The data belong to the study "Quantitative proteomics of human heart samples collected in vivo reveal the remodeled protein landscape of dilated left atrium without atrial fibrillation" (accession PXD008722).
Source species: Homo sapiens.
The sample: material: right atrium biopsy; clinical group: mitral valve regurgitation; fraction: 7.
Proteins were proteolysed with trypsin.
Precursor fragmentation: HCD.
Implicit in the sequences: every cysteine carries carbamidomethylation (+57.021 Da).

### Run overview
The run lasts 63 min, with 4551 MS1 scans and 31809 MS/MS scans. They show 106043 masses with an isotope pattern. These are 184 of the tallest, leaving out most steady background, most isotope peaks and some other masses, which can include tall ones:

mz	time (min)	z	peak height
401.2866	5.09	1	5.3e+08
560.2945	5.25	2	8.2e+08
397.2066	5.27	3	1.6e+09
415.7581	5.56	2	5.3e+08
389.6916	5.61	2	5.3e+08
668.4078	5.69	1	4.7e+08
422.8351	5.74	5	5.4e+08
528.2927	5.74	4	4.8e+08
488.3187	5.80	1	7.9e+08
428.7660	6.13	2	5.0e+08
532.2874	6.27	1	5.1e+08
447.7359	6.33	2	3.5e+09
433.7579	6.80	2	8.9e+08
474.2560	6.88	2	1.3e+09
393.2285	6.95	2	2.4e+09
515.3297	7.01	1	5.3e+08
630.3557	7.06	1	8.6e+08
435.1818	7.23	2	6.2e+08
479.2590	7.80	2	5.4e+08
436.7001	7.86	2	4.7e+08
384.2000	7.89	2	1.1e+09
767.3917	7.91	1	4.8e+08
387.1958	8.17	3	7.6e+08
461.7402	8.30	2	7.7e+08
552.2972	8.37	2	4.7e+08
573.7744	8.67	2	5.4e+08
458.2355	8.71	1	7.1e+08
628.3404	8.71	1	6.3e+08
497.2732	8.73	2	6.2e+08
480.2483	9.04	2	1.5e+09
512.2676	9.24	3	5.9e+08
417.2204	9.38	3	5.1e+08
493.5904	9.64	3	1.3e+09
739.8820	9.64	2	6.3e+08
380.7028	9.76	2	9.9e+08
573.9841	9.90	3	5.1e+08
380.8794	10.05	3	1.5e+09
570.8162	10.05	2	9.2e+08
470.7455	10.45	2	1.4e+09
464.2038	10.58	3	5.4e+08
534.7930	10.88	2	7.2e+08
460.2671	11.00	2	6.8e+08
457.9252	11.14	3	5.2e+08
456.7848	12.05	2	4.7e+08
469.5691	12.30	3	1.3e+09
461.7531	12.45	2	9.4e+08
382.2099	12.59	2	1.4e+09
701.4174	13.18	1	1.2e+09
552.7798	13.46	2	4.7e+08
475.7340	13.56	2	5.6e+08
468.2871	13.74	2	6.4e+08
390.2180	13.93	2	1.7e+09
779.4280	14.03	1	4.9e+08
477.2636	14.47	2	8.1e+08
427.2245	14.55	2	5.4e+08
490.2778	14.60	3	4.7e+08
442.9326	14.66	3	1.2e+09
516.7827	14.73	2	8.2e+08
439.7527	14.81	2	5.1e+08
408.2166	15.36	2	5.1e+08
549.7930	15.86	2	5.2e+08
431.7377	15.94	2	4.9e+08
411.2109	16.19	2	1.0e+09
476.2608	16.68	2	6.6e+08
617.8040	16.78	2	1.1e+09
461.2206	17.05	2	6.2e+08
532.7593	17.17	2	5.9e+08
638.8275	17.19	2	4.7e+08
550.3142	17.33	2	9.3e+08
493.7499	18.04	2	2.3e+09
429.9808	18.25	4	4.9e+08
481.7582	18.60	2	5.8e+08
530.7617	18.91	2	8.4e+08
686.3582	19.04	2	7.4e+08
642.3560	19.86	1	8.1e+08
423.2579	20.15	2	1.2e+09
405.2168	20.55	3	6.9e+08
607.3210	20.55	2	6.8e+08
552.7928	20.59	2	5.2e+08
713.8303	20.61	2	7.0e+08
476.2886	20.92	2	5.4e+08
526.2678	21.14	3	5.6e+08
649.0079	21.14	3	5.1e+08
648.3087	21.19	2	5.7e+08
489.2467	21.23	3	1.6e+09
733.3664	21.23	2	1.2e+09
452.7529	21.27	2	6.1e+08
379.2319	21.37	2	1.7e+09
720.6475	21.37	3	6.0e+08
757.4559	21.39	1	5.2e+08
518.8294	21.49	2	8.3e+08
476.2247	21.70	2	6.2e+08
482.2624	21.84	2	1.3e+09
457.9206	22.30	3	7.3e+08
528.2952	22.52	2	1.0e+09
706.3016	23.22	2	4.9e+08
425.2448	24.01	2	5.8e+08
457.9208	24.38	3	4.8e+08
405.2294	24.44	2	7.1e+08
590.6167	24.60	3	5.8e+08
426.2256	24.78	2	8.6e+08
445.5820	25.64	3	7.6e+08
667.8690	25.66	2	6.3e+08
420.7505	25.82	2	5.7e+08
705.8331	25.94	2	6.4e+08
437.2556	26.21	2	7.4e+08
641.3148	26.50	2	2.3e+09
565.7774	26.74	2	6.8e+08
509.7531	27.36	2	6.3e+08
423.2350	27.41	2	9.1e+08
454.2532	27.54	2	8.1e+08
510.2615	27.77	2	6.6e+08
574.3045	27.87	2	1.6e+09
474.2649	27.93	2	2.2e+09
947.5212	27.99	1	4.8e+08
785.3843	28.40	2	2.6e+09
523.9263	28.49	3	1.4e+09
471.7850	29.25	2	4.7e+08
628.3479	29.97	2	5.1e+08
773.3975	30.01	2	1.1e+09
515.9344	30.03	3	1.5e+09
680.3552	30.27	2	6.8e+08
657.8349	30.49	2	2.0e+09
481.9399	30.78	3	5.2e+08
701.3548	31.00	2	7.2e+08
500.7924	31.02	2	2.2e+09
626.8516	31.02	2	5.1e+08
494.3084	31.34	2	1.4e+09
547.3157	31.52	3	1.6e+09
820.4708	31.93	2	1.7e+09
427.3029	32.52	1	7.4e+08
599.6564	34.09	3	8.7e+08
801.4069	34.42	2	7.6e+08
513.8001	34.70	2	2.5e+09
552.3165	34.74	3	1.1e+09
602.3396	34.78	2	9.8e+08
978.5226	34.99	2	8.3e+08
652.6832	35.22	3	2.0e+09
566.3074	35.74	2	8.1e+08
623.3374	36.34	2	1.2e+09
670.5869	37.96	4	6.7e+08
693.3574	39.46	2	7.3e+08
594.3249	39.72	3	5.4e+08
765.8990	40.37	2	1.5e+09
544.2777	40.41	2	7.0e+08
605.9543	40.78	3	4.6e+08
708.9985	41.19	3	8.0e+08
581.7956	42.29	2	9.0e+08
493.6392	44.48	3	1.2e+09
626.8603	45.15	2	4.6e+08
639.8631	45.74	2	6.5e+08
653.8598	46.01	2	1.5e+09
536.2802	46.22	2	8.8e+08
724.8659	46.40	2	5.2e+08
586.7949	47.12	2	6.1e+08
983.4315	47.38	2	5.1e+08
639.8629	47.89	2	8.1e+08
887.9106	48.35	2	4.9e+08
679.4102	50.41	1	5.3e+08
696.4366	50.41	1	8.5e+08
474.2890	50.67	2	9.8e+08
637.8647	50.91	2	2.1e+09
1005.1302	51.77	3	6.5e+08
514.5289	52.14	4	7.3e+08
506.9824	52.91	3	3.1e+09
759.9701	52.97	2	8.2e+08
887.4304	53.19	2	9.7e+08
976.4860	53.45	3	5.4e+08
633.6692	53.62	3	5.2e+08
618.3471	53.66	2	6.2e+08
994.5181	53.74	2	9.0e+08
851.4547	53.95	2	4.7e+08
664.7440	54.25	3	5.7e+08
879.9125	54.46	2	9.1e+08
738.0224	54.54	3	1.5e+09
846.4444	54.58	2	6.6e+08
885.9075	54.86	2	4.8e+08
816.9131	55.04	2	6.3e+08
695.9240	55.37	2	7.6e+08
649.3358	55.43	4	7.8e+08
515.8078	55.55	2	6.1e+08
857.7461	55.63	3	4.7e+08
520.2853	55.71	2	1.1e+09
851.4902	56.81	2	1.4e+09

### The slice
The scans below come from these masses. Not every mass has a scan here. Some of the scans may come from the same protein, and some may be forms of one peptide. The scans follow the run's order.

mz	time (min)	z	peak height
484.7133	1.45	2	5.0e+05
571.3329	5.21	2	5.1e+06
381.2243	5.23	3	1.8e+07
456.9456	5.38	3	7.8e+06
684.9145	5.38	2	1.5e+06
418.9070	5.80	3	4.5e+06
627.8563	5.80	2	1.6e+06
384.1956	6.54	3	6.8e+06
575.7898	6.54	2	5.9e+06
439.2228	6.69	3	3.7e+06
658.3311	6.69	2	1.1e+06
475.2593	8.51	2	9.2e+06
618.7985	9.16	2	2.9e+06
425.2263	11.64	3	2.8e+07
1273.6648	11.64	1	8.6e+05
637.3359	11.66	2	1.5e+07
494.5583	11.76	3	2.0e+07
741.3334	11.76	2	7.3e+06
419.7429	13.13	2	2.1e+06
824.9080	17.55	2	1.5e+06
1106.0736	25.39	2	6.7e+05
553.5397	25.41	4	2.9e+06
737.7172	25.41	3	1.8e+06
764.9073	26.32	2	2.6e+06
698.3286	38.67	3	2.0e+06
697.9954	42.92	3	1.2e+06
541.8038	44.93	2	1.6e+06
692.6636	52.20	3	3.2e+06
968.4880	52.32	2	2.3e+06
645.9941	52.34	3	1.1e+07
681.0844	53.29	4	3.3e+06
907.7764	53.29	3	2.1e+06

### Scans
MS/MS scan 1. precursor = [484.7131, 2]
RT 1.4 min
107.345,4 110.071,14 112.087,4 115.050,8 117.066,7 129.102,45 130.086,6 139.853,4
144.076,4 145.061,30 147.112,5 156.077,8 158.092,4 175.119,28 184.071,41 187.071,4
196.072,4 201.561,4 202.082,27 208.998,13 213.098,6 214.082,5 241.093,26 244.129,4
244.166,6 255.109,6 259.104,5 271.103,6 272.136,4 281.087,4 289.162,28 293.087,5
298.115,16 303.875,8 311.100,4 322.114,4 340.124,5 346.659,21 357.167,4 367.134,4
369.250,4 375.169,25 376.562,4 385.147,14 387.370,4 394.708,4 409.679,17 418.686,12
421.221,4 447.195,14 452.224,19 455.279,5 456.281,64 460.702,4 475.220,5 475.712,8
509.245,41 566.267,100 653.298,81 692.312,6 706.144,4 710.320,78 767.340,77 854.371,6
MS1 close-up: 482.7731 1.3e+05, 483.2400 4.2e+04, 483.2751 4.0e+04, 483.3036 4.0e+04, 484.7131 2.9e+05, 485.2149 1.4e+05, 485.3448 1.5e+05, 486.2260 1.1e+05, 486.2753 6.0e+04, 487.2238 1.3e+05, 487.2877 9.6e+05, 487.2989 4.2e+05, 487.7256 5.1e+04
Ions assigned: {"y1+ +R": 175.12, "y3+ +GG": 289.16, "y4+ +Y": 452.22, "y5+ +G": 509.25, "y6+ +G": 566.27, "y7+ +S": 653.30, "y8+ +G": 710.32, "y9+ +G": 767.34, "y10+ +S": 854.37, "b2+ +GG": 115.05, "b3+ +S": 202.08, "b4+ +G": 259.10, "y1-NH3+": 158.09, "y3-NH3+": 272.14, "y8-H2O+": 692.31, "y8-H2O++": 346.66, "y9-H2O++": 375.17, "y10-H2O++": 418.69, "y11-H2O++": 447.20, "b3-H2O+": 184.07, "b4-H2O+": 241.09, "b5-H2O+": 298.12, "b6-H2O+": 385.15, "internal GS-CO": 117.07, "internal GS": 145.06, "immonium R-NH3": 112.09}
Putative peptide: GGSGGSGGYGGR
Confidence: 0.99
Source protein: Heterogeneous nuclear ribonucleoproteins A2/B1 (HNRNPA2B1, P22626)

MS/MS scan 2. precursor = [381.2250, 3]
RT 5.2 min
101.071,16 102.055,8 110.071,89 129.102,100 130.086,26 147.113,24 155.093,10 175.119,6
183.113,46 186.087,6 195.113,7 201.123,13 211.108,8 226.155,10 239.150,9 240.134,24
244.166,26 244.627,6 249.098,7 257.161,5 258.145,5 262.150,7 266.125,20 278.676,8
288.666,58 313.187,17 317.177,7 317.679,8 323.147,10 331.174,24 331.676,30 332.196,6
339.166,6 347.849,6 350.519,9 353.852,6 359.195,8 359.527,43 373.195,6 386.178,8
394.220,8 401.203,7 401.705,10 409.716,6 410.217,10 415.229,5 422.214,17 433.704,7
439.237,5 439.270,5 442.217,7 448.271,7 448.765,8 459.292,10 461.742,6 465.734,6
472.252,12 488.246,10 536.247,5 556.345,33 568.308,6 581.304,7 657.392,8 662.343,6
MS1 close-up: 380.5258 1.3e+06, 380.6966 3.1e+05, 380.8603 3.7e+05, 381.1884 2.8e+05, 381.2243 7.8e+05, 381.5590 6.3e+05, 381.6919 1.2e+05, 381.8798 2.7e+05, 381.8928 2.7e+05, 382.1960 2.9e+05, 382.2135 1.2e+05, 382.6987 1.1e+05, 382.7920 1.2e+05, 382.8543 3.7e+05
Ions assigned: {"y1+ +K": 147.11, "y2+ +P": 244.17, "y4+ +SK": 459.29, "y5+ +P": 556.35, "y5++": 278.68, "y6+ +T": 657.39, "y1-H2O+": 129.10, "y1-NH3+": 130.09, "y2-H2O+": 226.16, "y8-H2O++": 448.27, "y8-NH3++": 448.77, "b2-H2O+": 211.11, "b3-H2O+": 339.17, "b5-H2O+": 568.31, "a1+": 102.06, "a2+": 201.12, "internal PSK": 313.19, "immonium Q": 101.07}
Putative peptide: EVQKTPSKPK
Confidence: 0.99
Source protein: Triadin (TRDN, Q13061)

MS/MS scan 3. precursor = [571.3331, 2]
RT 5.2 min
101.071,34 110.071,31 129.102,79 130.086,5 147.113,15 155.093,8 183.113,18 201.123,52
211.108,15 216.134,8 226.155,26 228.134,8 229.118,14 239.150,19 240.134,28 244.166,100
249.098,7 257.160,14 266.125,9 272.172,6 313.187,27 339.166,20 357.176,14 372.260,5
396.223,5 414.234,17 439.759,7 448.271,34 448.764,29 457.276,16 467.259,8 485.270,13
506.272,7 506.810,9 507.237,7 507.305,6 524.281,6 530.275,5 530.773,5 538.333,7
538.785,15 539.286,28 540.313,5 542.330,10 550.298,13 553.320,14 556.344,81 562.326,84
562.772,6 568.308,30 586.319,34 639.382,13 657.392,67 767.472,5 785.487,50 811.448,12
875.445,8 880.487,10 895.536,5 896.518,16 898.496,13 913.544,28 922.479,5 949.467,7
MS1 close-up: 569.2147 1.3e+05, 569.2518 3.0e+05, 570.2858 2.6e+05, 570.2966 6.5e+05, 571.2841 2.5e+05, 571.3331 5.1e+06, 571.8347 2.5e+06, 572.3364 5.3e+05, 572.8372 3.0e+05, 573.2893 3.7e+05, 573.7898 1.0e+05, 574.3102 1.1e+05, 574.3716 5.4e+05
Same neutral mass as scan 2, at another charge and at about the same time. Shared peaks include scan 2's y1+, y2+, y5+ and y6+.
Ions assigned: {"y1+ +K": 147.11, "y2+ +P": 244.17, "y3+ +K": 372.26, "y5+ +PS": 556.34, "y6+ +T": 657.39, "y7+ +K": 785.49, "y8+ +Q": 913.54, "y8++": 457.28, "y9++ +V": 506.81, "b2+ +EV": 229.12, "b3+ +Q": 357.18, "b4+ +K": 485.27, "b5+ +T": 586.32, "b8+ +PSK": 898.50, "y1-H2O+": 129.10, "y1-NH3+": 130.09, "y2-H2O+": 226.16, "y5-H2O+": 538.33, "y6-H2O+": 639.38, "y7-H2O+": 767.47, "y8-H2O+": 895.54, "y8-NH3+": 896.52, "y8-H2O++": 448.27, "y8-NH3++": 448.76, "b2-H2O+": 211.11, "b3-H2O+": 339.17, "b4-H2O+": 467.26, "b5-H2O+": 568.31, "b8-H2O+": 880.49, "a2+": 201.12, "parent-H2O++": 562.33, "internal SK": 216.13, "internal VQ": 228.13, "internal QK": 257.16, "internal PSK": 313.19, "internal KTPS": 414.23, "immonium Q": 101.07}
Putative peptide: EVQKTPSKPK
Confidence: 0.99
Source protein: Triadin (TRDN, Q13061)

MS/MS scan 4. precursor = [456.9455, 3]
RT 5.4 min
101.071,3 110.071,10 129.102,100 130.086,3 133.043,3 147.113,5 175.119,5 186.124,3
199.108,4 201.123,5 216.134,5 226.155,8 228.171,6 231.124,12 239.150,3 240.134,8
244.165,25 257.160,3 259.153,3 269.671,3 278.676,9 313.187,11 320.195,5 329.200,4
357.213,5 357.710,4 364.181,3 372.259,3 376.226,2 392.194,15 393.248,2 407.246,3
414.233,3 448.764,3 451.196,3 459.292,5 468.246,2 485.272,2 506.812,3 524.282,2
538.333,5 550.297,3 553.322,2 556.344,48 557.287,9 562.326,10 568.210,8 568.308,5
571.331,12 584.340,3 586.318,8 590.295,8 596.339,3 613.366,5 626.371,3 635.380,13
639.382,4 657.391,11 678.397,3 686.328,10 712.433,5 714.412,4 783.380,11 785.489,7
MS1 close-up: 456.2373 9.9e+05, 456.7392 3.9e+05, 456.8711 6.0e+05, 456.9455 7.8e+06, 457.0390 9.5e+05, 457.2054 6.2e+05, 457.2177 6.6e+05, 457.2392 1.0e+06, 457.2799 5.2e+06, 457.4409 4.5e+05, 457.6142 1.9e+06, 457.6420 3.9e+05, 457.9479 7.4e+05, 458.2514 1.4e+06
Against scan 2, the neutral mass is about 227.16 Da heavier. The peaks in common include scan 2's y1+, y2+, y4+, y5+, y5++ and y6+.
Ions assigned: {"y1+ +K": 147.11, "y2+ +P": 244.17, "y3+ +K": 372.26, "y4+ +S": 459.29, "y5+ +P": 556.34, "y5++": 278.68, "y6+ +T": 657.39, "y6++": 329.20, "y7+ +K": 785.49, "y7++": 393.25, "y9++ +VQ": 506.81, "y10++ +E": 571.33, "y11++ +K": 635.38, "b2+ +VK": 228.17, "b3+ +E": 357.21, "b5+ +VQ": 584.34, "b6+ +K": 712.43, "b7++ +T": 407.25, "y1-H2O+": 129.10, "y1-NH3+": 130.09, "y2-H2O+": 226.16, "y5-H2O+": 538.33, "y5-H2O++": 269.67, "y6-H2O+": 639.38, "y6-H2O++": 320.20, "y8-NH3++": 448.76, "y10-H2O++": 562.33, "y11-H2O++": 626.37, "internal TP": 199.11, "internal SK": 216.13, "internal QK": 257.16, "internal PSK": 313.19, "internal KTPS": 414.23, "internal KEVQ": 485.27, "immonium Q": 101.07}
Putative peptide: VKEVQKTPSKPK
Confidence: 0.98
Source protein: Triadin (TRDN, Q13061)

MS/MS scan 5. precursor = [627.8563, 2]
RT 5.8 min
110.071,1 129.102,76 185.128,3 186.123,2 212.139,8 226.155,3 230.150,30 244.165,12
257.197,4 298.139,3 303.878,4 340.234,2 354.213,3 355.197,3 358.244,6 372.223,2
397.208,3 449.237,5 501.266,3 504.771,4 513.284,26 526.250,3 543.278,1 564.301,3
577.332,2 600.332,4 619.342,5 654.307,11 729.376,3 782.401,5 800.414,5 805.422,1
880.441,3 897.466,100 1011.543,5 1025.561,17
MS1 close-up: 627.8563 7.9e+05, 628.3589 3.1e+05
Ions assigned: {"y2+ +PK": 244.17, "y3+ +Q": 372.22, "y4+ +E": 501.27, "y5+ +V": 600.33, "y6+ +E": 729.38, "y7+ +A": 800.41, "y8+ +P": 897.47, "y8++": 449.24, "y9+ +K": 1025.56, "y9++": 513.28, "y10++ +K": 577.33, "b2+ +TK": 230.15, "b3+ +K": 358.24, "b9+": 1011.54, "y1-H2O+": 129.10, "y2-H2O+": 226.16, "y3-H2O+": 354.21, "y3-NH3+": 355.20, "y7-H2O+": 782.40, "y8-NH3+": 880.44, "y9-NH3++": 504.77, "b2-H2O+": 212.14, "b3-H2O+": 340.23, "parent-NH3++": 619.34, "internal KK": 257.20, "internal PAE": 298.14, "internal PAEV": 397.21, "internal PAEVE": 526.25, "internal PAEVEQ": 654.31}
Putative peptide: TKKPAEVEQPK
Confidence: 0.99
Source protein: Triadin (TRDN, Q13061)

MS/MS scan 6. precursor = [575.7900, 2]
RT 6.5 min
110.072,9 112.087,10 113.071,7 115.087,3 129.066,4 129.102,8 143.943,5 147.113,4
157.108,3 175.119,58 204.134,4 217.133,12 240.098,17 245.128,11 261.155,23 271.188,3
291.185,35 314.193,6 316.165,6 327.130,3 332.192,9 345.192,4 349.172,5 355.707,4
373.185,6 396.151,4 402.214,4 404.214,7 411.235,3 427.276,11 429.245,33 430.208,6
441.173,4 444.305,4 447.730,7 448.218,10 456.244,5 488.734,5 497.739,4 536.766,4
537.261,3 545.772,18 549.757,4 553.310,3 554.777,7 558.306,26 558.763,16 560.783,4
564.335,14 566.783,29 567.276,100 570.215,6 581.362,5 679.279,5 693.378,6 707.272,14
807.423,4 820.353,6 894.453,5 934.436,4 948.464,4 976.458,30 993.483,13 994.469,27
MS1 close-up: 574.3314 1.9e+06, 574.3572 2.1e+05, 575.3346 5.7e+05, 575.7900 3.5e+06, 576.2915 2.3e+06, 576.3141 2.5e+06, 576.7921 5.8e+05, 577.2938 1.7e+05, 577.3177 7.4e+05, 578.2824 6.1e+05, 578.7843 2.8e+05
Ions assigned: {"y1+ +R": 175.12, "y3+ +LR": 444.31, "y4+ +H": 581.36, "y4++": 291.19, "y5++ +E": 355.71, "y7++ +SN": 456.24, "b2+ +(-17.03)-QQ": 240.10, "b3+ +S": 327.13, "b4+ +N": 441.17, "b5+ +E": 570.22, "b6+ +H": 707.27, "b7+ +L": 820.35, "b8+ +R": 976.46, "b8++": 488.73, "y1-H2O+": 157.11, "y2-NH3+": 314.19, "y3-NH3+": 427.28, "y4-NH3+": 564.34, "y5-NH3+": 693.38, "y6-NH3+": 807.42, "y6-NH3++": 404.21, "y7-NH3+": 894.45, "y7-NH3++": 447.73, "a6+": 679.28, "a8+": 948.46, "parent-H2O++": 566.78, "parent-NH3++": 567.28, "immonium H": 110.07, "immonium R-NH3": 112.09}
Putative peptide: (-17.03)-QQSNEHLRR
Confidence: 0.99
Source protein: Alpha-actinin-4 (ACTN4, O43707)

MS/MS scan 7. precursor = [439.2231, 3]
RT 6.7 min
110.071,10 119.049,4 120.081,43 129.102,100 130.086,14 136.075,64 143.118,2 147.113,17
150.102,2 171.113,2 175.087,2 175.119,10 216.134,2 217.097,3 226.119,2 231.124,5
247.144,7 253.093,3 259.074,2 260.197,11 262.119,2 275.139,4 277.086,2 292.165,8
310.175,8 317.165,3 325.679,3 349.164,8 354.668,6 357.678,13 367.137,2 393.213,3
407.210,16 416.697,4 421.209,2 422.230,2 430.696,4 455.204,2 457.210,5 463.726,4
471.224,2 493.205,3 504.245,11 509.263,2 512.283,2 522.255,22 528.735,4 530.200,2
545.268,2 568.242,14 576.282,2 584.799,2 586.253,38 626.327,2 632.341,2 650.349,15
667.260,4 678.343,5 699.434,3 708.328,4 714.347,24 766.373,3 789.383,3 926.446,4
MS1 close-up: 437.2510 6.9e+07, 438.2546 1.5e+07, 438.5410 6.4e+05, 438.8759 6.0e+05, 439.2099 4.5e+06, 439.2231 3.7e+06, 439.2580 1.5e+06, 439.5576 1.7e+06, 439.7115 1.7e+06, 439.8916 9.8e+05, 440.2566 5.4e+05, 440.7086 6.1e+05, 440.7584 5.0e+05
Ions assigned: {"y1+ +K": 147.11, "y2+ +L": 260.20, "y4+ +HD": 512.28, "y5+ +N": 626.33, "y6+ +Y": 789.38, "y7+ +H": 926.45, "y7++": 463.73, "y9++ +NK": 584.80, "b2+ +FN": 262.12, "b7++": 471.22, "b8++ +D": 528.74, "y1-H2O+": 129.10, "y1-NH3+": 130.09, "b4-H2O+": 509.26, "internal NHD": 367.14, "internal YNHD": 530.20, "immonium H": 110.07, "immonium F": 120.08, "immonium Y": 136.08}
Putative peptide: FNKHYNHDLK
Confidence: 0.99
Source protein: Fibroleukin (FGL2, Q14314)

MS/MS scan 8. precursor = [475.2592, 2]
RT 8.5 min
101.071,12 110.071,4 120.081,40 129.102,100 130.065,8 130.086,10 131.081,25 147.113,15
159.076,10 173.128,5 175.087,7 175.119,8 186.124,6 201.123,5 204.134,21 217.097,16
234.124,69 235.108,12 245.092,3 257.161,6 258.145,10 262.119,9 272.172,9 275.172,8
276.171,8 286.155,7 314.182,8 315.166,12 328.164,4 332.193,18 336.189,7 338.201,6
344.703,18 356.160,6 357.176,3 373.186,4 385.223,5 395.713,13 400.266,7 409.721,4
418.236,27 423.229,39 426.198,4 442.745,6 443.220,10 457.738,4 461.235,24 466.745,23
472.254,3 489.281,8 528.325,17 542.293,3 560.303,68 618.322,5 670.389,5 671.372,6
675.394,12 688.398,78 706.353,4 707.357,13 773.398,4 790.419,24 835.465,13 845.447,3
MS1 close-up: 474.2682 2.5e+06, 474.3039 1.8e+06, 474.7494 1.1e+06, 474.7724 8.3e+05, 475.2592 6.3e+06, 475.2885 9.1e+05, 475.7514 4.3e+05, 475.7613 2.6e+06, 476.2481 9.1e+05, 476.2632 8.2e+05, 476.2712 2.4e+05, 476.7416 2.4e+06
Ions assigned: {"y1+ +K": 147.11, "y2+ +G": 204.13, "y3+ +Q": 332.19, "y4+ +E": 461.24, "y5+ +V": 560.30, "y6+ +K": 688.40, "y6++": 344.70, "y7+ +F": 835.47, "y7++": 418.24, "b2+ +NF": 262.12, "b4+ +KV": 489.28, "b5+ +E": 618.32, "y1-H2O+": 129.10, "y1-NH3+": 130.09, "y2-H2O+": 186.12, "y3-H2O+": 314.18, "y3-NH3+": 315.17, "y4-H2O+": 443.22, "y5-H2O+": 542.29, "y6-H2O+": 670.39, "y6-NH3+": 671.37, "y6-NH3++": 336.19, "y7-NH3++": 409.72, "b2-NH3+": 245.09, "b3-NH3+": 373.19, "b4-NH3+": 472.25, "a2+": 234.12, "parent-NH3++": 466.75, "internal FK": 276.17, "internal VEQ": 357.18, "immonium Q": 101.07, "immonium F": 120.08}
Putative peptide: NFKVEQGK
Confidence: 0.99
Source protein: Filamin-A-interacting protein 1 (FILIP1, Q7Z7B0)

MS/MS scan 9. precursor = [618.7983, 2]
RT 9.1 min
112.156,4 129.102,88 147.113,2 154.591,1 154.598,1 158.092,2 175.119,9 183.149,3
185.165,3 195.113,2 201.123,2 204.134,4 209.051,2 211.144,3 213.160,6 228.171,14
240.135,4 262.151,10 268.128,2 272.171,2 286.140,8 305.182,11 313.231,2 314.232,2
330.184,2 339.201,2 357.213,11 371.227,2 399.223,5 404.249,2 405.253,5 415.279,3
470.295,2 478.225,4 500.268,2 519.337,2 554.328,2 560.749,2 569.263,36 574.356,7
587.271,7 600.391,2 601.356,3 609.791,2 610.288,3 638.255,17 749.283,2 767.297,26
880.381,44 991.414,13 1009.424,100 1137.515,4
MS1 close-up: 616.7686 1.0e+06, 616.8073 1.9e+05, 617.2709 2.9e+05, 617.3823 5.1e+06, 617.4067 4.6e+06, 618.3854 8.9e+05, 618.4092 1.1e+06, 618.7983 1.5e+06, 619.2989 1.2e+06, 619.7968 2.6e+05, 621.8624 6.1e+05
Ions assigned: {"y1+ +R": 175.12, "y2+ +S": 262.15, "y4+ +SE": 478.23, "y5+ +C": 638.26, "y6+ +E": 767.30, "y7+ +L": 880.38, "y8+ +E": 1009.42, "y9+ +K": 1137.52, "y9++": 569.26, "b2+ +VK": 228.17, "b3+ +E": 357.21, "b4+ +L": 470.30, "y1-NH3+": 158.09, "y6-H2O+": 749.28, "y8-H2O+": 991.41, "y9-NH3++": 560.75, "b2-NH3+": 211.14, "b3-H2O+": 339.20, "parent-H2O++": 609.79, "parent-NH3++": 610.29, "internal KEL": 371.23, "internal KELE": 500.27}
Putative peptide: VKELECSESR
Confidence: 0.99
Source protein: Filamin-A-interacting protein 1 (FILIP1, Q7Z7B0)

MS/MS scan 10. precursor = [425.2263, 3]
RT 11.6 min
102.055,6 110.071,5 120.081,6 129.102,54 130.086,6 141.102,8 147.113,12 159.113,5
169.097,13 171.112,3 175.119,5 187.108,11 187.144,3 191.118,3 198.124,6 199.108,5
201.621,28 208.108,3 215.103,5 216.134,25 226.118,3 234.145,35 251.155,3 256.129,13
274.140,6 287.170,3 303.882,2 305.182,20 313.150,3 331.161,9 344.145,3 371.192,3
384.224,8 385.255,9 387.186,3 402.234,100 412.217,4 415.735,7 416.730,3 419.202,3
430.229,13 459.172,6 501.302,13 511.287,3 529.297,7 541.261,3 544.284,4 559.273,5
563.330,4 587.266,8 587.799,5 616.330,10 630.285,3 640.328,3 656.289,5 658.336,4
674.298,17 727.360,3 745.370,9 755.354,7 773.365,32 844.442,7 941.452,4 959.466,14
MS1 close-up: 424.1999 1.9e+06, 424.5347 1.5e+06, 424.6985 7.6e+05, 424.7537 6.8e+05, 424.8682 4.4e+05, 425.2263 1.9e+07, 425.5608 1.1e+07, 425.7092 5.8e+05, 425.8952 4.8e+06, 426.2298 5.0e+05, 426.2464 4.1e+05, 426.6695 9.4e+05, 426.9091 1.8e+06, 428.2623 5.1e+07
Ions assigned: {"y1+ +K": 147.11, "y2+ +S": 234.15, "y3+ +A": 305.18, "y4+ +P": 402.23, "y4++": 201.62, "y5+ +V": 501.30, "y5++": 251.16, "y6+ +D": 616.33, "y7+ +E": 745.37, "y8+ +V": 844.44, "y9+ +D": 959.47, "y10++ +K": 544.28, "y11++ +S": 587.80, "b2+ +VS": 187.11, "b4+ +KD": 430.23, "b5+ +V": 529.30, "b6+ +E": 658.34, "b7+ +D": 773.37, "b7++": 387.19, "y1-H2O+": 129.10, "y1-NH3+": 130.09, "y2-H2O+": 216.13, "y3-H2O+": 287.17, "y4-H2O+": 384.22, "y7-H2O+": 727.36, "y9-H2O+": 941.45, "b2-H2O+": 169.10, "b4-H2O+": 412.22, "b5-H2O+": 511.29, "b6-H2O+": 640.33, "b7-H2O+": 755.35, "a2+": 159.11, "internal DV": 215.10, "internal PAS": 256.13, "internal SKD-H2O": 313.15, "internal SKD": 331.16, "internal DVE": 344.15, "internal DVED": 459.17, "immonium E": 102.06}
Putative peptide: VSKDVEDVPASK
Confidence: 0.99
Source protein: Triadin (TRDN, Q13061)

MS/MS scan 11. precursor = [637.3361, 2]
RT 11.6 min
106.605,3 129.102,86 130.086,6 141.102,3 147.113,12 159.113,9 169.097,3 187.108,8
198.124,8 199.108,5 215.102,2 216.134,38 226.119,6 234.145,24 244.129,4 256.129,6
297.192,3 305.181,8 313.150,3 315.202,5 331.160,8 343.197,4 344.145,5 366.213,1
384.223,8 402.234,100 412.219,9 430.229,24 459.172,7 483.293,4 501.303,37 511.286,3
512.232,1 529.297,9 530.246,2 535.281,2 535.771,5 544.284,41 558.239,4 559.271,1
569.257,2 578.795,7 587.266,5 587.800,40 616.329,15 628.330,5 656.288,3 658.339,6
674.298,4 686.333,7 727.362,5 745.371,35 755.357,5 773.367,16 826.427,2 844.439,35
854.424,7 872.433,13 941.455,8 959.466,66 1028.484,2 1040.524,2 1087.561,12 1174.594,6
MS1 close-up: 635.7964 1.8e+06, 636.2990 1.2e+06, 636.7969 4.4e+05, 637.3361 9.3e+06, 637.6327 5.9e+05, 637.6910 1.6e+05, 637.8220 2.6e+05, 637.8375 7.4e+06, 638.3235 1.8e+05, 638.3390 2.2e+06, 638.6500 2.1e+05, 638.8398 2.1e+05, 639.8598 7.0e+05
The same neutral mass as scan 10, in a different charge state and at about the same time. The peaks in common include that scan's y4+, y5+, y6+, y7+, y8+, y9+, y10++ and y11++.
Ions assigned: {"y1+ +K": 147.11, "y2+ +S": 234.15, "y3+ +A": 305.18, "y4+ +P": 402.23, "y5+ +V": 501.30, "y6+ +D": 616.33, "y7+ +E": 745.37, "y8+ +V": 844.44, "y9+ +D": 959.47, "y10+ +K": 1087.56, "y10++": 544.28, "y11+ +S": 1174.59, "y11++": 587.80, "b2+ +VS": 187.11, "b3+ +K": 315.20, "b4+ +D": 430.23, "b5+ +V": 529.30, "b6+ +E": 658.34, "b7+ +D": 773.37, "b8+ +V": 872.43, "b10+ +PA": 1040.52, "y1-H2O+": 129.10, "y1-NH3+": 130.09, "y2-H2O+": 216.13, "y4-H2O+": 384.22, "y5-H2O+": 483.29, "y7-H2O+": 727.36, "y8-H2O+": 826.43, "y9-H2O+": 941.46, "y10-H2O++": 535.28, "y10-NH3++": 535.77, "y11-H2O++": 578.80, "b2-H2O+": 169.10, "b3-H2O+": 297.19, "b4-H2O+": 412.22, "b5-H2O+": 511.29, "b7-H2O+": 755.36, "b8-H2O+": 854.42, "a2+": 159.11, "parent-H2O++": 628.33, "internal DV": 215.10, "internal KD": 244.13, "internal PAS": 256.13, "internal SKD-H2O": 313.15, "internal SKD": 331.16, "internal KDV": 343.20, "internal DVE": 344.15, "internal DVED": 459.17}
Putative peptide: VSKDVEDVPASK
Confidence: 0.99
Source protein: Triadin (TRDN, Q13061)

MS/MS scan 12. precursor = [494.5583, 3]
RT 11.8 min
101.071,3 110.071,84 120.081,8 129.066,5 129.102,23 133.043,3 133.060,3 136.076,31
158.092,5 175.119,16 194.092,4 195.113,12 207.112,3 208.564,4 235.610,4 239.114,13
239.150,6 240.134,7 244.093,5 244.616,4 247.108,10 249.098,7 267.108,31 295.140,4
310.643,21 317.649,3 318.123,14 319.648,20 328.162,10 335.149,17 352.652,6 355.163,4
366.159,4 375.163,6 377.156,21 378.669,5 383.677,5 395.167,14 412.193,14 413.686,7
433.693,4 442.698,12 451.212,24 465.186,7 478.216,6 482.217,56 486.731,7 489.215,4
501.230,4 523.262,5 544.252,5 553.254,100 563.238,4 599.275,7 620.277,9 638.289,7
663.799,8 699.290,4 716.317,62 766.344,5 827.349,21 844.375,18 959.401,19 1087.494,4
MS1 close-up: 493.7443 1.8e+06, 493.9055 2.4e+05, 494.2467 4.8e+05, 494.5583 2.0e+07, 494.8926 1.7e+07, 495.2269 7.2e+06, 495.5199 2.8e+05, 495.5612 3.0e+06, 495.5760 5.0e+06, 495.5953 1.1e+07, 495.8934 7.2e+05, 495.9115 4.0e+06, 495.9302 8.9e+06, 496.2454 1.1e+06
Ions assigned: {"y1+ +R": 175.12, "y2+ +C": 335.15, "y3+ +F": 482.22, "y4+ +A": 553.25, "y5+ +Y": 716.32, "y6+ +Q": 844.38, "y7+ +D": 959.40, "y8+ +K": 1087.49, "y8++": 544.25, "b2+ +HE": 267.11, "b3+ +Q": 395.17, "b4+ +K": 523.26, "b5+ +D": 638.29, "b5++": 319.65, "b6+ +Q": 766.34, "b6++": 383.68, "y1-NH3+": 158.09, "y2-NH3+": 318.12, "y3-NH3+": 465.19, "y5-NH3+": 699.29, "y6-NH3+": 827.35, "y9-H2O++": 599.28, "y10-H2O++": 663.80, "b2-H2O+": 249.10, "b3-H2O+": 377.16, "b5-H2O+": 620.28, "b5-H2O++": 310.64, "b6-NH3++": 375.16, "a2+": 239.11, "internal DQ": 244.09, "internal EQKD": 501.23, "immonium Q": 101.07, "immonium H": 110.07, "immonium F": 120.08, "immonium C(cam)": 133.04, "immonium Y": 136.08}
Putative peptide: HEQKDQYAFCR
Confidence: 0.99
Source protein: Triadin (TRDN, Q13061)

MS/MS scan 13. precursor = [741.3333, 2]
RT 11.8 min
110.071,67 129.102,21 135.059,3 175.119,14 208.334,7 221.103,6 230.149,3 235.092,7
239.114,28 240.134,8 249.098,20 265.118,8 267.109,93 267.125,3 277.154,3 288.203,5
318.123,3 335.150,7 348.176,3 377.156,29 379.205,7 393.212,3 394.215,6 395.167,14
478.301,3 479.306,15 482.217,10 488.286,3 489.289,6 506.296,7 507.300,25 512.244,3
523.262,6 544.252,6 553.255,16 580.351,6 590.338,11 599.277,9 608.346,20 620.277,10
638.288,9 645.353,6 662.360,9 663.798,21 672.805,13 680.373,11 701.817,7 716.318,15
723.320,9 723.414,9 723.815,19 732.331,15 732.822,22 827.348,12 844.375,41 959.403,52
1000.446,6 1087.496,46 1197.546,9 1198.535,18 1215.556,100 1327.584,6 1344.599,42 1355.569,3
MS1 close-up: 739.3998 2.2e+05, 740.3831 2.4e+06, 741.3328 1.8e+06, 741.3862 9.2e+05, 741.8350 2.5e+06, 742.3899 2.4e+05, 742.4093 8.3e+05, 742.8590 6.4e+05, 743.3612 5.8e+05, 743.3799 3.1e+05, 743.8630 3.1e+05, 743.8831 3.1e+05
Same neutral mass as scan 12, in a different charge state and at about the same time. Recurring here: that scan's y2+, y3+, y4+, y5+, y6+, y7+, y8+ and y8++.
Ions assigned: {"y1+ +R": 175.12, "y2+ +C": 335.15, "y3+ +F": 482.22, "y4+ +A": 553.26, "y5+ +Y": 716.32, "y6+ +Q": 844.38, "y7+ +D": 959.40, "y8+ +K": 1087.50, "y8++": 544.25, "y9+ +Q": 1215.56, "y10+ +E": 1344.60, "y10++": 672.81, "b2+ +HE": 267.11, "b3+ +Q": 395.17, "b4+ +K": 523.26, "b5+ +D": 638.29, "b8+ +QYA": 1000.45, "y2-NH3+": 318.12, "y6-NH3+": 827.35, "y9-H2O+": 1197.55, "y9-NH3+": 1198.54, "y9-H2O++": 599.28, "y10-NH3+": 1327.58, "y10-H2O++": 663.80, "b2-H2O+": 249.10, "b3-H2O+": 377.16, "b5-H2O+": 620.28, "a2+": 239.11, "parent-H2O++": 732.33, "parent-NH3++": 732.82, "immonium H": 110.07}
Putative peptide: HEQKDQYAFCR
Confidence: 0.99
Source protein: Triadin (TRDN, Q13061)

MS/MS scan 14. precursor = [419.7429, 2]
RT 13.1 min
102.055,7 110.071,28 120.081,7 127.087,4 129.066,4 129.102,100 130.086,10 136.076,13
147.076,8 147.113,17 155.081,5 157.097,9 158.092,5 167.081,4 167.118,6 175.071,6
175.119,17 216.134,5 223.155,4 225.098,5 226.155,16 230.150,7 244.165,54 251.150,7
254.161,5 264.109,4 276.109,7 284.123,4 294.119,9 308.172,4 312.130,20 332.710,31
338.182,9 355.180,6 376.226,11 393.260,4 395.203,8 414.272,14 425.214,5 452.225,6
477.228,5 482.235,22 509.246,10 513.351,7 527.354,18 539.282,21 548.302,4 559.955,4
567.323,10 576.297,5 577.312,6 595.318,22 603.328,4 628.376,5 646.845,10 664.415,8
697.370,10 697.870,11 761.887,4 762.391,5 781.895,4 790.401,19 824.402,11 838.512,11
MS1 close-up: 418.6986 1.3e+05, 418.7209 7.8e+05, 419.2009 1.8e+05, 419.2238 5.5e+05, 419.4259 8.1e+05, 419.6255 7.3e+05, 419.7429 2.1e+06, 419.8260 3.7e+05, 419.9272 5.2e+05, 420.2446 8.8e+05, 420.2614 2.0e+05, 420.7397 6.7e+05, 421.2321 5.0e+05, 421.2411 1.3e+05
Ions assigned: nothing assigned
Putative peptide: unknown

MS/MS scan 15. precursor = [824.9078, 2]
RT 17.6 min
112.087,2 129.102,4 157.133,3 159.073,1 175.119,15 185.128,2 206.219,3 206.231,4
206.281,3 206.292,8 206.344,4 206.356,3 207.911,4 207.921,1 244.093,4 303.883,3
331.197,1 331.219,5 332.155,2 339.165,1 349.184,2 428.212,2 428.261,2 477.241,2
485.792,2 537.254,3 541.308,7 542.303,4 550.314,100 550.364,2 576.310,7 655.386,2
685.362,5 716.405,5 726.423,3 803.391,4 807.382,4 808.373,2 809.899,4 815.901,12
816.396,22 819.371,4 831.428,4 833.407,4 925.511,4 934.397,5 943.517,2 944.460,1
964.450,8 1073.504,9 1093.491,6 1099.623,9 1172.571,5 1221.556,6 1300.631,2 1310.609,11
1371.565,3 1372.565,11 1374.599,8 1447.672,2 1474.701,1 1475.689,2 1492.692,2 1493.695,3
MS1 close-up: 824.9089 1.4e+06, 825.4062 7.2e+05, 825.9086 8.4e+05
Ions assigned: {"y1+ +R": 175.12, "y3+ +SS": 349.18, "y4+ +Q": 477.24, "y5+ +V": 576.31, "y7+ +QE": 833.41, "y8+ +M": 964.45, "y9+ +E": 1093.49, "y10+ +Q": 1221.56, "b2+ +AL": 185.13, "b4+ +SR": 428.26, "b6+ +QE": 685.36, "b7+ +M": 816.40, "b8+ +Q": 944.46, "b9+ +E": 1073.50, "b9++": 537.25, "b10+ +V": 1172.57, "b11+ +Q": 1300.63, "b13+ +SS": 1474.70, "y3-NH3+": 332.16, "a2+": 157.13, "parent-H2O++": 815.90, "immonium R-NH3": 112.09}
Putative peptide: ALSRQEMQEVQSSR
Confidence: 0.99
Source protein: Heterogeneous nuclear ribonucleoproteins A2/B1 (HNRNPA2B1, P22626)

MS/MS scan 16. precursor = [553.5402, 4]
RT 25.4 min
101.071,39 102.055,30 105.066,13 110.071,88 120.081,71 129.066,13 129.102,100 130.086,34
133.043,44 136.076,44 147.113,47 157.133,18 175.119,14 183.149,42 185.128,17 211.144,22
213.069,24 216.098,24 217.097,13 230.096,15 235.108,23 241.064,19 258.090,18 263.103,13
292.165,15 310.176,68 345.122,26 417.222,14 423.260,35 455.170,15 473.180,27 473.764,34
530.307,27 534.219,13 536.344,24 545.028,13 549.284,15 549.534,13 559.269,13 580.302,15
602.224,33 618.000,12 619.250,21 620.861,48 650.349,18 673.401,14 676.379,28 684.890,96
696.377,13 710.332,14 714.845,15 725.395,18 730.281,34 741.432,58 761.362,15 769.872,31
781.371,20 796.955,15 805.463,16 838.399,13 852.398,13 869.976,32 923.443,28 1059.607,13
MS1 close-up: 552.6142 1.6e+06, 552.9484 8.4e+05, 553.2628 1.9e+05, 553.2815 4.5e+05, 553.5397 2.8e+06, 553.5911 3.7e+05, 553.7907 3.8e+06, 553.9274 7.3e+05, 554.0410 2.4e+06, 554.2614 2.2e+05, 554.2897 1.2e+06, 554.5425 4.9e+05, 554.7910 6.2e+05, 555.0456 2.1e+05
Ions assigned: {"y1+ +K": 147.11, "y2+ +Y": 310.18, "y3+ +I": 423.26, "y4+ +L": 536.34, "y5+ +H": 673.40, "y10++": 620.86, "y11++ +Q": 684.89, "y12++ +I": 741.43, "y13++ +Q": 805.46, "y14++ +E": 869.98, "b2+ +CP": 258.09, "b3+ +S": 345.12, "b4+ +Q": 473.18, "b5+ +E": 602.22, "b6+ +Q": 730.28, "b13++": 769.87, "b14++ +H": 838.40, "b14+++": 559.27, "y1-H2O+": 129.10, "y1-NH3+": 130.09, "y2-H2O+": 292.17, "y11-NH3++": 676.38, "y13-NH3++": 796.96, "b4-H2O+": 455.17, "b13-NH3++": 761.36, "a1+": 133.04, "a2+": 230.10, "parent-NH3++++": 549.28, "internal SQ": 216.10, "immonium Q": 101.07, "immonium E": 102.06, "immonium H": 110.07, "immonium Y": 136.08, "parent-NH3++++ 13C": 549.53}
Putative peptide: CPSQEQIQSRPVQHLIYK
Confidence: 0.98
Source protein: Fibroleukin (FGL2, Q14314)

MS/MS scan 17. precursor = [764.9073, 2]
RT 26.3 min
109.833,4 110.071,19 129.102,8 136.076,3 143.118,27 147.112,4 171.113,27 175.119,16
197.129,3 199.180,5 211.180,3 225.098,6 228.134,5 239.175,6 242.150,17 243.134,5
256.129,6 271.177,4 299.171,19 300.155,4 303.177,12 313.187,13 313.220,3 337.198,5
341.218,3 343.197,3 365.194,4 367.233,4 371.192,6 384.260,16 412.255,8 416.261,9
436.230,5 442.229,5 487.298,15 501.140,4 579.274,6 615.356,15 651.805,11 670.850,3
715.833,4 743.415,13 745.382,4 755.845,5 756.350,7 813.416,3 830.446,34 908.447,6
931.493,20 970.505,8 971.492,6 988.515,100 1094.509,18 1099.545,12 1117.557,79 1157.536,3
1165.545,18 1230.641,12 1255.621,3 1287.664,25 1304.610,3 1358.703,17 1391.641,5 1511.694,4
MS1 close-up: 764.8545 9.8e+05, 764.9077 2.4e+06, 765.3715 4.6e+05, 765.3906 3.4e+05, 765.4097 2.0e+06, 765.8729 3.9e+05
Ions assigned: {"y1+ +R": 175.12, "y2+ +Q": 303.18, "y3+ +L": 416.26, "y4+ +A": 487.30, "y5+ +Q": 615.36, "y6+ +Q": 743.42, "y7+ +S": 830.45, "y8+ +T": 931.49, "y9+ +G": 988.52, "y10+ +E": 1117.56, "y11+ +L": 1230.64, "y12+ +G": 1287.66, "y13+ +A": 1358.70, "b2+ +AV": 171.11, "b3+ +A": 242.15, "b4+ +G": 299.17, "b5+ +L": 412.26, "y7-NH3+": 813.42, "y9-H2O+": 970.51, "y9-NH3+": 971.49, "y10-H2O+": 1099.55, "y13-H2O++": 670.85, "a2+": 143.12, "a4+": 271.18, "a5+": 384.26, "internal VAG": 228.13, "internal LE": 243.13, "internal GLE": 300.16, "internal QAL": 313.19, "internal VAGL": 341.22, "internal AGLE": 371.19}
Putative peptide: AVAGLEGTSQQALQR
Confidence: 0.99
Source protein: Unconventional myosin-XVIIIb (MYO18B, Q8IUG5)

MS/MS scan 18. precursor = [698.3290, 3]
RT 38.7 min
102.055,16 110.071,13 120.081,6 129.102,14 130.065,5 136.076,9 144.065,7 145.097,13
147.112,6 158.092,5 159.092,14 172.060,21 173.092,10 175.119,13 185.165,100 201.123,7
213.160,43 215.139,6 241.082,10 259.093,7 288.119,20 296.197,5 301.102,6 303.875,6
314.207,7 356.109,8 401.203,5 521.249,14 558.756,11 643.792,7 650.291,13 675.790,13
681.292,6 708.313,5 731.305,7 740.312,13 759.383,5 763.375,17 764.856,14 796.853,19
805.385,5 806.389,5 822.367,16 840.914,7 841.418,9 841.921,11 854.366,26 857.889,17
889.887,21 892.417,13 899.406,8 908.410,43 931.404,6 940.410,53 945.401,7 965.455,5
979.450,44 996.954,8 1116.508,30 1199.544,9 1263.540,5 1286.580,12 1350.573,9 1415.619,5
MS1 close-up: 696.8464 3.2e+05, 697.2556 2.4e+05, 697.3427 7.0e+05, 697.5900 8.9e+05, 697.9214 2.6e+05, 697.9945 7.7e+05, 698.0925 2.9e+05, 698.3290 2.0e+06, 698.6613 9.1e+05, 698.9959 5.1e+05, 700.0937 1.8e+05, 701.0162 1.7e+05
Ions assigned: {"y1+ +R": 175.12, "y4+ +NMT": 521.25, "y5+ +E": 650.29, "y6+ +L": 763.38, "y7+ +E": 892.42, "y8+ +S": 979.45, "y9+ +H": 1116.51, "y9++": 558.76, "y10+ +M(+15.99)": 1263.54, "y11+ +S": 1350.57, "y11++": 675.79, "y12++ +E": 740.31, "y13++ +L": 796.85, "y14++ +D": 854.37, "y15++ +A": 889.89, "y16++ +T": 940.41, "y17++ +L": 996.95, "b2+ +VL": 213.16, "b3+ +T": 314.21, "y1-NH3+": 158.09, "y10-CH4SO+": 1199.54, "y11-CH4SO+": 1286.58, "y11-CH4SO++": 643.79, "y12-CH4SO+": 1415.62, "y12-CH4SO++": 708.31, "y12-H2O++": 731.31, "y13-CH4SO++": 764.86, "y14-CH4SO++": 822.37, "y15-CH4SO++": 857.89, "y16-CH4SO++": 908.41, "y16-H2O++": 931.40, "b3-H2O+": 296.20, "a2+": 185.17, "internal TA-CO": 145.10, "internal TA": 173.09, "internal LT": 215.14, "internal TAD": 288.12, "internal LTAD": 401.20, "immonium E": 102.06, "immonium H": 110.07}
Putative peptide: VLTADLESM(+15.99)HSELENMTR at M+1
Confidence: 0.99
Source protein: Unconventional myosin-XVIIIb (MYO18B, Q8IUG5)

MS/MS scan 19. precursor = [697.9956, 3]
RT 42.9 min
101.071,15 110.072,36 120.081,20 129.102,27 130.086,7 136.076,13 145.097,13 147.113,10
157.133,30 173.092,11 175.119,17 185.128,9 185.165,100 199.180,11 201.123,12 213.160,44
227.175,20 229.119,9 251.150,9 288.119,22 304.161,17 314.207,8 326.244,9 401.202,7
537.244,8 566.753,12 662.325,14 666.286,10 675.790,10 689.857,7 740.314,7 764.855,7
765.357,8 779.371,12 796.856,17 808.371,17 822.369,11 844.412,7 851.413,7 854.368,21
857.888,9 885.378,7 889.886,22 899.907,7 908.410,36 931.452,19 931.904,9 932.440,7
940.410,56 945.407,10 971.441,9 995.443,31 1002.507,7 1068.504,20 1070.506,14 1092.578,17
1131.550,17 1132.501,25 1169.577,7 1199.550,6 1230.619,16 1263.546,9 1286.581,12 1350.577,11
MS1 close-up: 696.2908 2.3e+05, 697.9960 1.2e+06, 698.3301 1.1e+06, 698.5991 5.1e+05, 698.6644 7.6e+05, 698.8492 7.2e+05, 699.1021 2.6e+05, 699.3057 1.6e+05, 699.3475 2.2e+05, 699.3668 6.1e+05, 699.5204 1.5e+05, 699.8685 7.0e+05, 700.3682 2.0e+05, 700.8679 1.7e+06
Ions assigned: {"y1+ +R": 175.12, "y4+ +NM(+15.99)T": 537.24, "y5+ +E": 666.29, "y6+ +L": 779.37, "y7+ +E": 908.41, "y8+ +S": 995.44, "y9+ +H": 1132.50, "y9++": 566.75, "y10+ +M": 1263.55, "y11+ +S": 1350.58, "y11++": 675.79, "y12++ +E": 740.31, "y13++ +L": 796.86, "y14++ +D": 854.37, "y15++ +A": 889.89, "y16++ +T": 940.41, "b2+ +VL": 213.16, "b3+ +T": 314.21, "y7-CH4SO+": 844.41, "y8-CH4SO+": 931.45, "y9-CH4SO+": 1068.50, "y10-CH4SO+": 1199.55, "y11-CH4SO+": 1286.58, "y13-CH4SO++": 764.86, "y14-CH4SO++": 822.37, "y15-CH4SO++": 857.89, "y16-NH3++": 931.90, "b16-H2O++": 899.91, "a2+": 185.17, "internal TA-CO": 145.10, "internal TA": 173.09, "internal DL-CO": 201.12, "internal DL": 229.12, "internal TAD": 288.12, "internal LTAD": 401.20, "immonium H": 110.07, "y13-CH4SO++ 13C": 765.36}
Putative peptide: VLTADLESMHSELENM(+15.99)TR
Confidence: 0.99
Source protein: Unconventional myosin-XVIIIb (MYO18B, Q8IUG5)

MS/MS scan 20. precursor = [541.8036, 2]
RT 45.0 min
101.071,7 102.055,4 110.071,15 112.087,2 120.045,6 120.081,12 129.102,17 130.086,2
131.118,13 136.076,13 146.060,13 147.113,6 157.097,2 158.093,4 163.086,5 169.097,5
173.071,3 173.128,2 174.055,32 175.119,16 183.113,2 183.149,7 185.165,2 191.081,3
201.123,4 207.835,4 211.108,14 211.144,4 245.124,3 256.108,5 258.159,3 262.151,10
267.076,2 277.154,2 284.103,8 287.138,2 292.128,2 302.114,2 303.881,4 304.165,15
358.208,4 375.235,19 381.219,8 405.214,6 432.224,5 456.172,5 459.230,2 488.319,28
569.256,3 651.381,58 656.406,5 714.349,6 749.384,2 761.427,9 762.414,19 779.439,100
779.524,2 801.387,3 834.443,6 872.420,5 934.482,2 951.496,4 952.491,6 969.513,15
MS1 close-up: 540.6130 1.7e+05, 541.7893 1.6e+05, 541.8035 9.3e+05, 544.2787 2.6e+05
Ions assigned: {"y1+ +R": 175.12, "y2+ +S": 262.15, "y3+ +L": 375.24, "y4+ +L": 488.32, "y5+ +Y": 651.38, "y6+ +Q": 779.44, "y7+ +W(+3.99)": 969.51, "b2+ +LW(+3.99)": 304.17, "b3+ +Q": 432.22, "y1-NH3+": 158.09, "y2-NH3+": 245.12, "y3-NH3+": 358.21, "y6-H2O+": 761.43, "y6-NH3+": 762.41, "y6-H2O++": 381.22, "y7-H2O+": 951.50, "y7-NH3+": 952.49, "internal LS-CO": 173.13, "internal LS-H2O": 183.11, "internal LS": 201.12, "internal YL": 277.15, "internal QY": 292.13, "internal QYL": 405.21, "immonium Q": 101.07, "immonium R-NH3": 112.09, "immonium Y": 136.08}
Putative peptide: LW(+3.99)QYLLSR
Confidence: 0.90
Source protein: Catechol O-methyltransferase domain-containing protein 1 (COMTD1, Q86VU5)

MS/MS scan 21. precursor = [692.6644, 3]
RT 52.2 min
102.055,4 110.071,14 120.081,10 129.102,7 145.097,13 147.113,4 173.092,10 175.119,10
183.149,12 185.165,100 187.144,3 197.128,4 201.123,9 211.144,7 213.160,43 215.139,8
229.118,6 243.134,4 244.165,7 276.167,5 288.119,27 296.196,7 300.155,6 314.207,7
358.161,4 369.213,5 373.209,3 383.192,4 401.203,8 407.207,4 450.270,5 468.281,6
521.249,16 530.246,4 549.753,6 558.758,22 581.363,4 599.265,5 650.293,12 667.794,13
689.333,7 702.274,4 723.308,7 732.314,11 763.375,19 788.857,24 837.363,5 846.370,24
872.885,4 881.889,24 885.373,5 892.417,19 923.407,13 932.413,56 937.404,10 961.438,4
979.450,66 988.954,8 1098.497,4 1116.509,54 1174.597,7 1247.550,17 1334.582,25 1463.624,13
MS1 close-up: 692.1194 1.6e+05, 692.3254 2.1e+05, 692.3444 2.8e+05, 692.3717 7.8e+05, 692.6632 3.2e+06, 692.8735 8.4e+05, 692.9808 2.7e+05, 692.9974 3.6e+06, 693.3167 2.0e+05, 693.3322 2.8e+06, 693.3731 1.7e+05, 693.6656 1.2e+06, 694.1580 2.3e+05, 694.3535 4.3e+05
Relative to scan 19, this peptide measures about 15.99 Da lighter. Shared peaks include that scan's b2+, b3+ and y1+. Shifted by that mass: scan 19's y4+ to 521.25, y5+ to 650.29, y6+ to 763.38, y7+ to 892.42, y8+ to 979.45.
Ions assigned: {"y1+ +R": 175.12, "y2+ +T": 276.17, "y3+ +M": 407.21, "y4+ +N": 521.25, "y5+ +E": 650.29, "y6+ +L": 763.38, "y7+ +E": 892.42, "y8+ +S": 979.45, "y9+ +H": 1116.51, "y9++": 558.76, "y10+ +M": 1247.55, "y11+ +S": 1334.58, "y11++": 667.79, "y12+ +E": 1463.62, "y12++": 732.31, "y13++ +L": 788.86, "y14++ +D": 846.37, "y15++ +A": 881.89, "y16++ +T": 932.41, "y17++ +L": 988.95, "b2+ +VL": 213.16, "b3+ +T": 314.21, "y8-H2O+": 961.44, "y9-H2O+": 1098.50, "y9-H2O++": 549.75, "y12-H2O++": 723.31, "y14-H2O++": 837.36, "y15-H2O++": 872.89, "y16-H2O++": 923.41, "b3-H2O+": 296.20, "a2+": 185.17, "internal TA-CO": 145.10, "internal TA": 173.09, "internal LT-CO": 187.14, "internal LT-H2O": 197.13, "internal DL-CO": 201.12, "internal LT": 215.14, "internal DL": 229.12, "internal LE": 243.13, "internal TAD": 288.12, "internal ADL": 300.16, "internal DLE": 358.16, "internal LTAD": 401.20, "immonium E": 102.06, "immonium H": 110.07}
Putative peptide: VLTADLESMHSELENMTR
Confidence: 0.99
Source protein: Unconventional myosin-XVIIIb (MYO18B, Q8IUG5)

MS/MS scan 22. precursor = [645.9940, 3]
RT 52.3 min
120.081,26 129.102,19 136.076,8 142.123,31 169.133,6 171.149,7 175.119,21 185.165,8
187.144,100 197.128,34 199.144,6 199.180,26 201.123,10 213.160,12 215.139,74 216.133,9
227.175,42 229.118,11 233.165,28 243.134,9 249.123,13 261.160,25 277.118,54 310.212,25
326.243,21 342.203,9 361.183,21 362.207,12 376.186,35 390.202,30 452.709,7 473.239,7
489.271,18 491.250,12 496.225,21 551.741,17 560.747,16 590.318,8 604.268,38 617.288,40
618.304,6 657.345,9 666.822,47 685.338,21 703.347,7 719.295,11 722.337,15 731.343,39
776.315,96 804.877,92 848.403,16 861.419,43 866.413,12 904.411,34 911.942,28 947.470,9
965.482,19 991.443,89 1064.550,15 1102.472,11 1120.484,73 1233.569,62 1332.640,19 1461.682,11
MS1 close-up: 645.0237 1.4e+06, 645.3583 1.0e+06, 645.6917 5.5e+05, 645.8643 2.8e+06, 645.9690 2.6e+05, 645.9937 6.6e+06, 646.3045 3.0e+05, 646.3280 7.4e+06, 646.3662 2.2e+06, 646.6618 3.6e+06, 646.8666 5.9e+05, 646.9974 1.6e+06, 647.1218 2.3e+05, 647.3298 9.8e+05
Ions assigned: {"y1+ +R": 175.12, "y3+ +GE": 361.18, "y5+ +NE": 604.27, "y6+ +D": 719.30, "y7+ +G": 776.32, "y8+ +K": 904.41, "y8++": 452.71, "y9+ +S": 991.44, "y9++": 496.23, "y10+ +E": 1120.48, "y10++": 560.75, "y11+ +L": 1233.57, "y11++": 617.29, "y12+ +V": 1332.64, "y12++": 666.82, "y13+ +E": 1461.68, "y13++": 731.34, "y14++ +F": 804.88, "y15++ +I": 861.42, "y16++ +T": 911.94, "b2+ +IT": 215.14, "y10-H2O+": 1102.47, "y10-H2O++": 551.74, "y13-H2O++": 722.34, "b2-H2O+": 197.13, "b3-H2O+": 310.21, "a2+": 187.14, "internal VL-CO": 185.17, "internal EV-CO": 201.12, "internal VL": 213.16, "internal SK": 216.13, "internal EV": 229.12, "internal IF-CO": 233.17, "internal LE": 243.13, "internal FE-CO": 249.12, "internal IF": 261.16, "internal FE": 277.12, "internal EVL": 342.20, "internal TIF": 362.21, "internal FEV": 376.19, "internal IFE": 390.20, "internal IFEV": 489.27, "internal TIFE": 491.25, "immonium F": 120.08}
Putative peptide: ITIFEVLESKGDNEGER
Confidence: 0.99
Source protein: Bone morphogenetic protein 10 (BMP10, O95393)

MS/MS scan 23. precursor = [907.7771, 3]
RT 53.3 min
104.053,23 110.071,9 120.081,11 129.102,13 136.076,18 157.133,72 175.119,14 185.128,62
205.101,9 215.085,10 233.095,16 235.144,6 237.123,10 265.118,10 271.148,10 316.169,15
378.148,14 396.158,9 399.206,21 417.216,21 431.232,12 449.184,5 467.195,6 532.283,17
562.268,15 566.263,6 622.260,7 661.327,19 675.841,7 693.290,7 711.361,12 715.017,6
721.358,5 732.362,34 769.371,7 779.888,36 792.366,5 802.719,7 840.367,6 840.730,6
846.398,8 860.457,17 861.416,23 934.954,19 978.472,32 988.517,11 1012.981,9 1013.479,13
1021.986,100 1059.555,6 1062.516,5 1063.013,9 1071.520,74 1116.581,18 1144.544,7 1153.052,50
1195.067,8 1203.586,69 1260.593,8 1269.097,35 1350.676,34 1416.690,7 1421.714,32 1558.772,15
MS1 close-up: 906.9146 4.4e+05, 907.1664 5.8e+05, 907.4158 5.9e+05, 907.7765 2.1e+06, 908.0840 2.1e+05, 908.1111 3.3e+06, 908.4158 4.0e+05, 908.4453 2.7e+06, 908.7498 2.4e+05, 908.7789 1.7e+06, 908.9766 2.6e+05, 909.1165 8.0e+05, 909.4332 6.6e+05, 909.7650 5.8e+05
Ions assigned: {"y1+ +R": 175.12, "y4+ +AAN": 431.23, "y5+ +T": 532.28, "y6+ +E": 661.33, "y7+ +A": 732.36, "y8+ +K": 860.46, "y9+ +Q": 988.52, "y10+ +A": 1059.56, "y11+ +G": 1116.58, "y13+ +FS": 1350.68, "y13++": 675.84, "y14+ +A": 1421.71, "y14++": 711.36, "y15+ +H": 1558.77, "y15++": 779.89, "y16++ +Y": 861.42, "y17++ +F": 934.95, "y18++ +S": 978.47, "y19++ +S": 1021.99, "y20++ +V": 1071.52, "y21++ +Y": 1153.05, "y22+++ +T": 802.72, "y23++ +M": 1269.10, "y23+++": 846.40, "b2+ +AI": 185.13, "b3+ +M": 316.17, "b4+ +T": 417.22, "y19-H2O++": 1012.98, "y19-NH3++": 1013.48, "y20-H2O++": 1062.52, "y20-NH3++": 1063.01, "y21-NH3++": 1144.54, "y22-NH3++": 1195.07, "y23-NH3++": 1260.59, "b4-H2O+": 399.21, "b5-H2O+": 562.27, "a2+": 157.13, "internal MT-CO": 205.10, "internal MT-H2O": 215.09, "internal MT": 233.10, "internal TY-CO": 237.12, "internal TY": 265.12, "internal MTY-H2O": 378.15, "internal MTY": 396.16, "immonium M": 104.05, "immonium H": 110.07, "immonium F": 120.08, "immonium Y": 136.08}
Putative peptide: AIMTYVSSFYHAFSGAQKAETAANR
Confidence: 0.99
Source protein: Alpha-actinin-4 (ACTN4, O43707) (or a close relative)

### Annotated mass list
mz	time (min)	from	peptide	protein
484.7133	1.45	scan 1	GGSGGSGGYGGR	HNRNPA2B1
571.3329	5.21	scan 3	EVQKTPSKPK	TRDN
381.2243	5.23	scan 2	EVQKTPSKPK	TRDN
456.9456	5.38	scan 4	VKEVQKTPSKPK	TRDN
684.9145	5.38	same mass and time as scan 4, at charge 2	VKEVQKTPSKPK	TRDN
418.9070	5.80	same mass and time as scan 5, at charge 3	TKKPAEVEQPK	TRDN
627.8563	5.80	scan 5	TKKPAEVEQPK	TRDN
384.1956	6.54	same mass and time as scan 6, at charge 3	(-17.03)-QQSNEHLRR	ACTN4
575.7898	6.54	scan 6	(-17.03)-QQSNEHLRR	ACTN4
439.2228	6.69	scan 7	FNKHYNHDLK	FGL2
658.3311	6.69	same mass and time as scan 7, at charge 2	FNKHYNHDLK	FGL2
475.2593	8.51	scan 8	NFKVEQGK	FILIP1
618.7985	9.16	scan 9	VKELECSESR	FILIP1
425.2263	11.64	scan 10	VSKDVEDVPASK	TRDN
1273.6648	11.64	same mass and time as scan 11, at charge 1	VSKDVEDVPASK	TRDN
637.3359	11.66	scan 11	VSKDVEDVPASK	TRDN
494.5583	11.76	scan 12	HEQKDQYAFCR	TRDN
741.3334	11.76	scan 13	HEQKDQYAFCR	TRDN
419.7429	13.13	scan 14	unknown	-
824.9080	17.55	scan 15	ALSRQEMQEVQSSR	HNRNPA2B1
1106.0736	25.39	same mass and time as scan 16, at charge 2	CPSQEQIQSRPVQHLIYK	FGL2
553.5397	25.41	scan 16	CPSQEQIQSRPVQHLIYK	FGL2
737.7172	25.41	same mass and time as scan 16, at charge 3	CPSQEQIQSRPVQHLIYK	FGL2
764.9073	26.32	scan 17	AVAGLEGTSQQALQR	MYO18B
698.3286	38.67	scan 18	VLTADLESM(+15.99)HSELENMTR at M+1	MYO18B
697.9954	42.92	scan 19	VLTADLESMHSELENM(+15.99)TR	MYO18B
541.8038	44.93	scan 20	LW(+3.99)QYLLSR	COMTD1
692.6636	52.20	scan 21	VLTADLESMHSELENMTR	MYO18B
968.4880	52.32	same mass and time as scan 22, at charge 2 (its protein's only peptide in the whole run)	ITIFEVLESKGDNEGER	BMP10 (rests on one peptide)
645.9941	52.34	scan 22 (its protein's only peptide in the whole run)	ITIFEVLESKGDNEGER	BMP10 (rests on one peptide)
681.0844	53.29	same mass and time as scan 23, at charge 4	AIMTYVSSFYHAFSGAQKAETAANR	ACTN4 (or a close relative)
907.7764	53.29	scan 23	AIMTYVSSFYHAFSGAQKAETAANR	ACTN4 (or a close relative)

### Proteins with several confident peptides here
- Scans 1 and 15: 2 peptides of Heterogeneous nuclear ribonucleoproteins A2/B1 (HNRNPA2B1, P22626). These scans cover residues 187-200 and 339-350 of its 353 residues.
- Scans 2, 3, 4, 5, 10, 11, 12 and 13: 5 peptides of Triadin (TRDN, Q13061). These scans cover residues 237-248, 261-271, 383-393 and 657-668 of its 729 residues.
- Scans 6 and 23: 2 peptides of Alpha-actinin-4 (ACTN4, O43707). These scans cover residues 256-280 and 644-652 of its 911 residues. 1 of the peptides could also come from a close relative.
- Scans 7 and 16: 2 peptides of Fibroleukin (FGL2, Q14314). These scans cover residues 194-211 and 345-354 of its 439 residues.
- Scans 8 and 9: 2 peptides of Filamin-A-interacting protein 1 (FILIP1, Q7Z7B0). These scans cover residues 477-486 and 532-539 of its 1213 residues.
- Scans 17, 18, 19 and 21: 2 peptides of Unconventional myosin-XVIIIb (MYO18B, Q8IUG5). These scans cover residues 1142-1156 and 1856-1873 of its 2567 residues.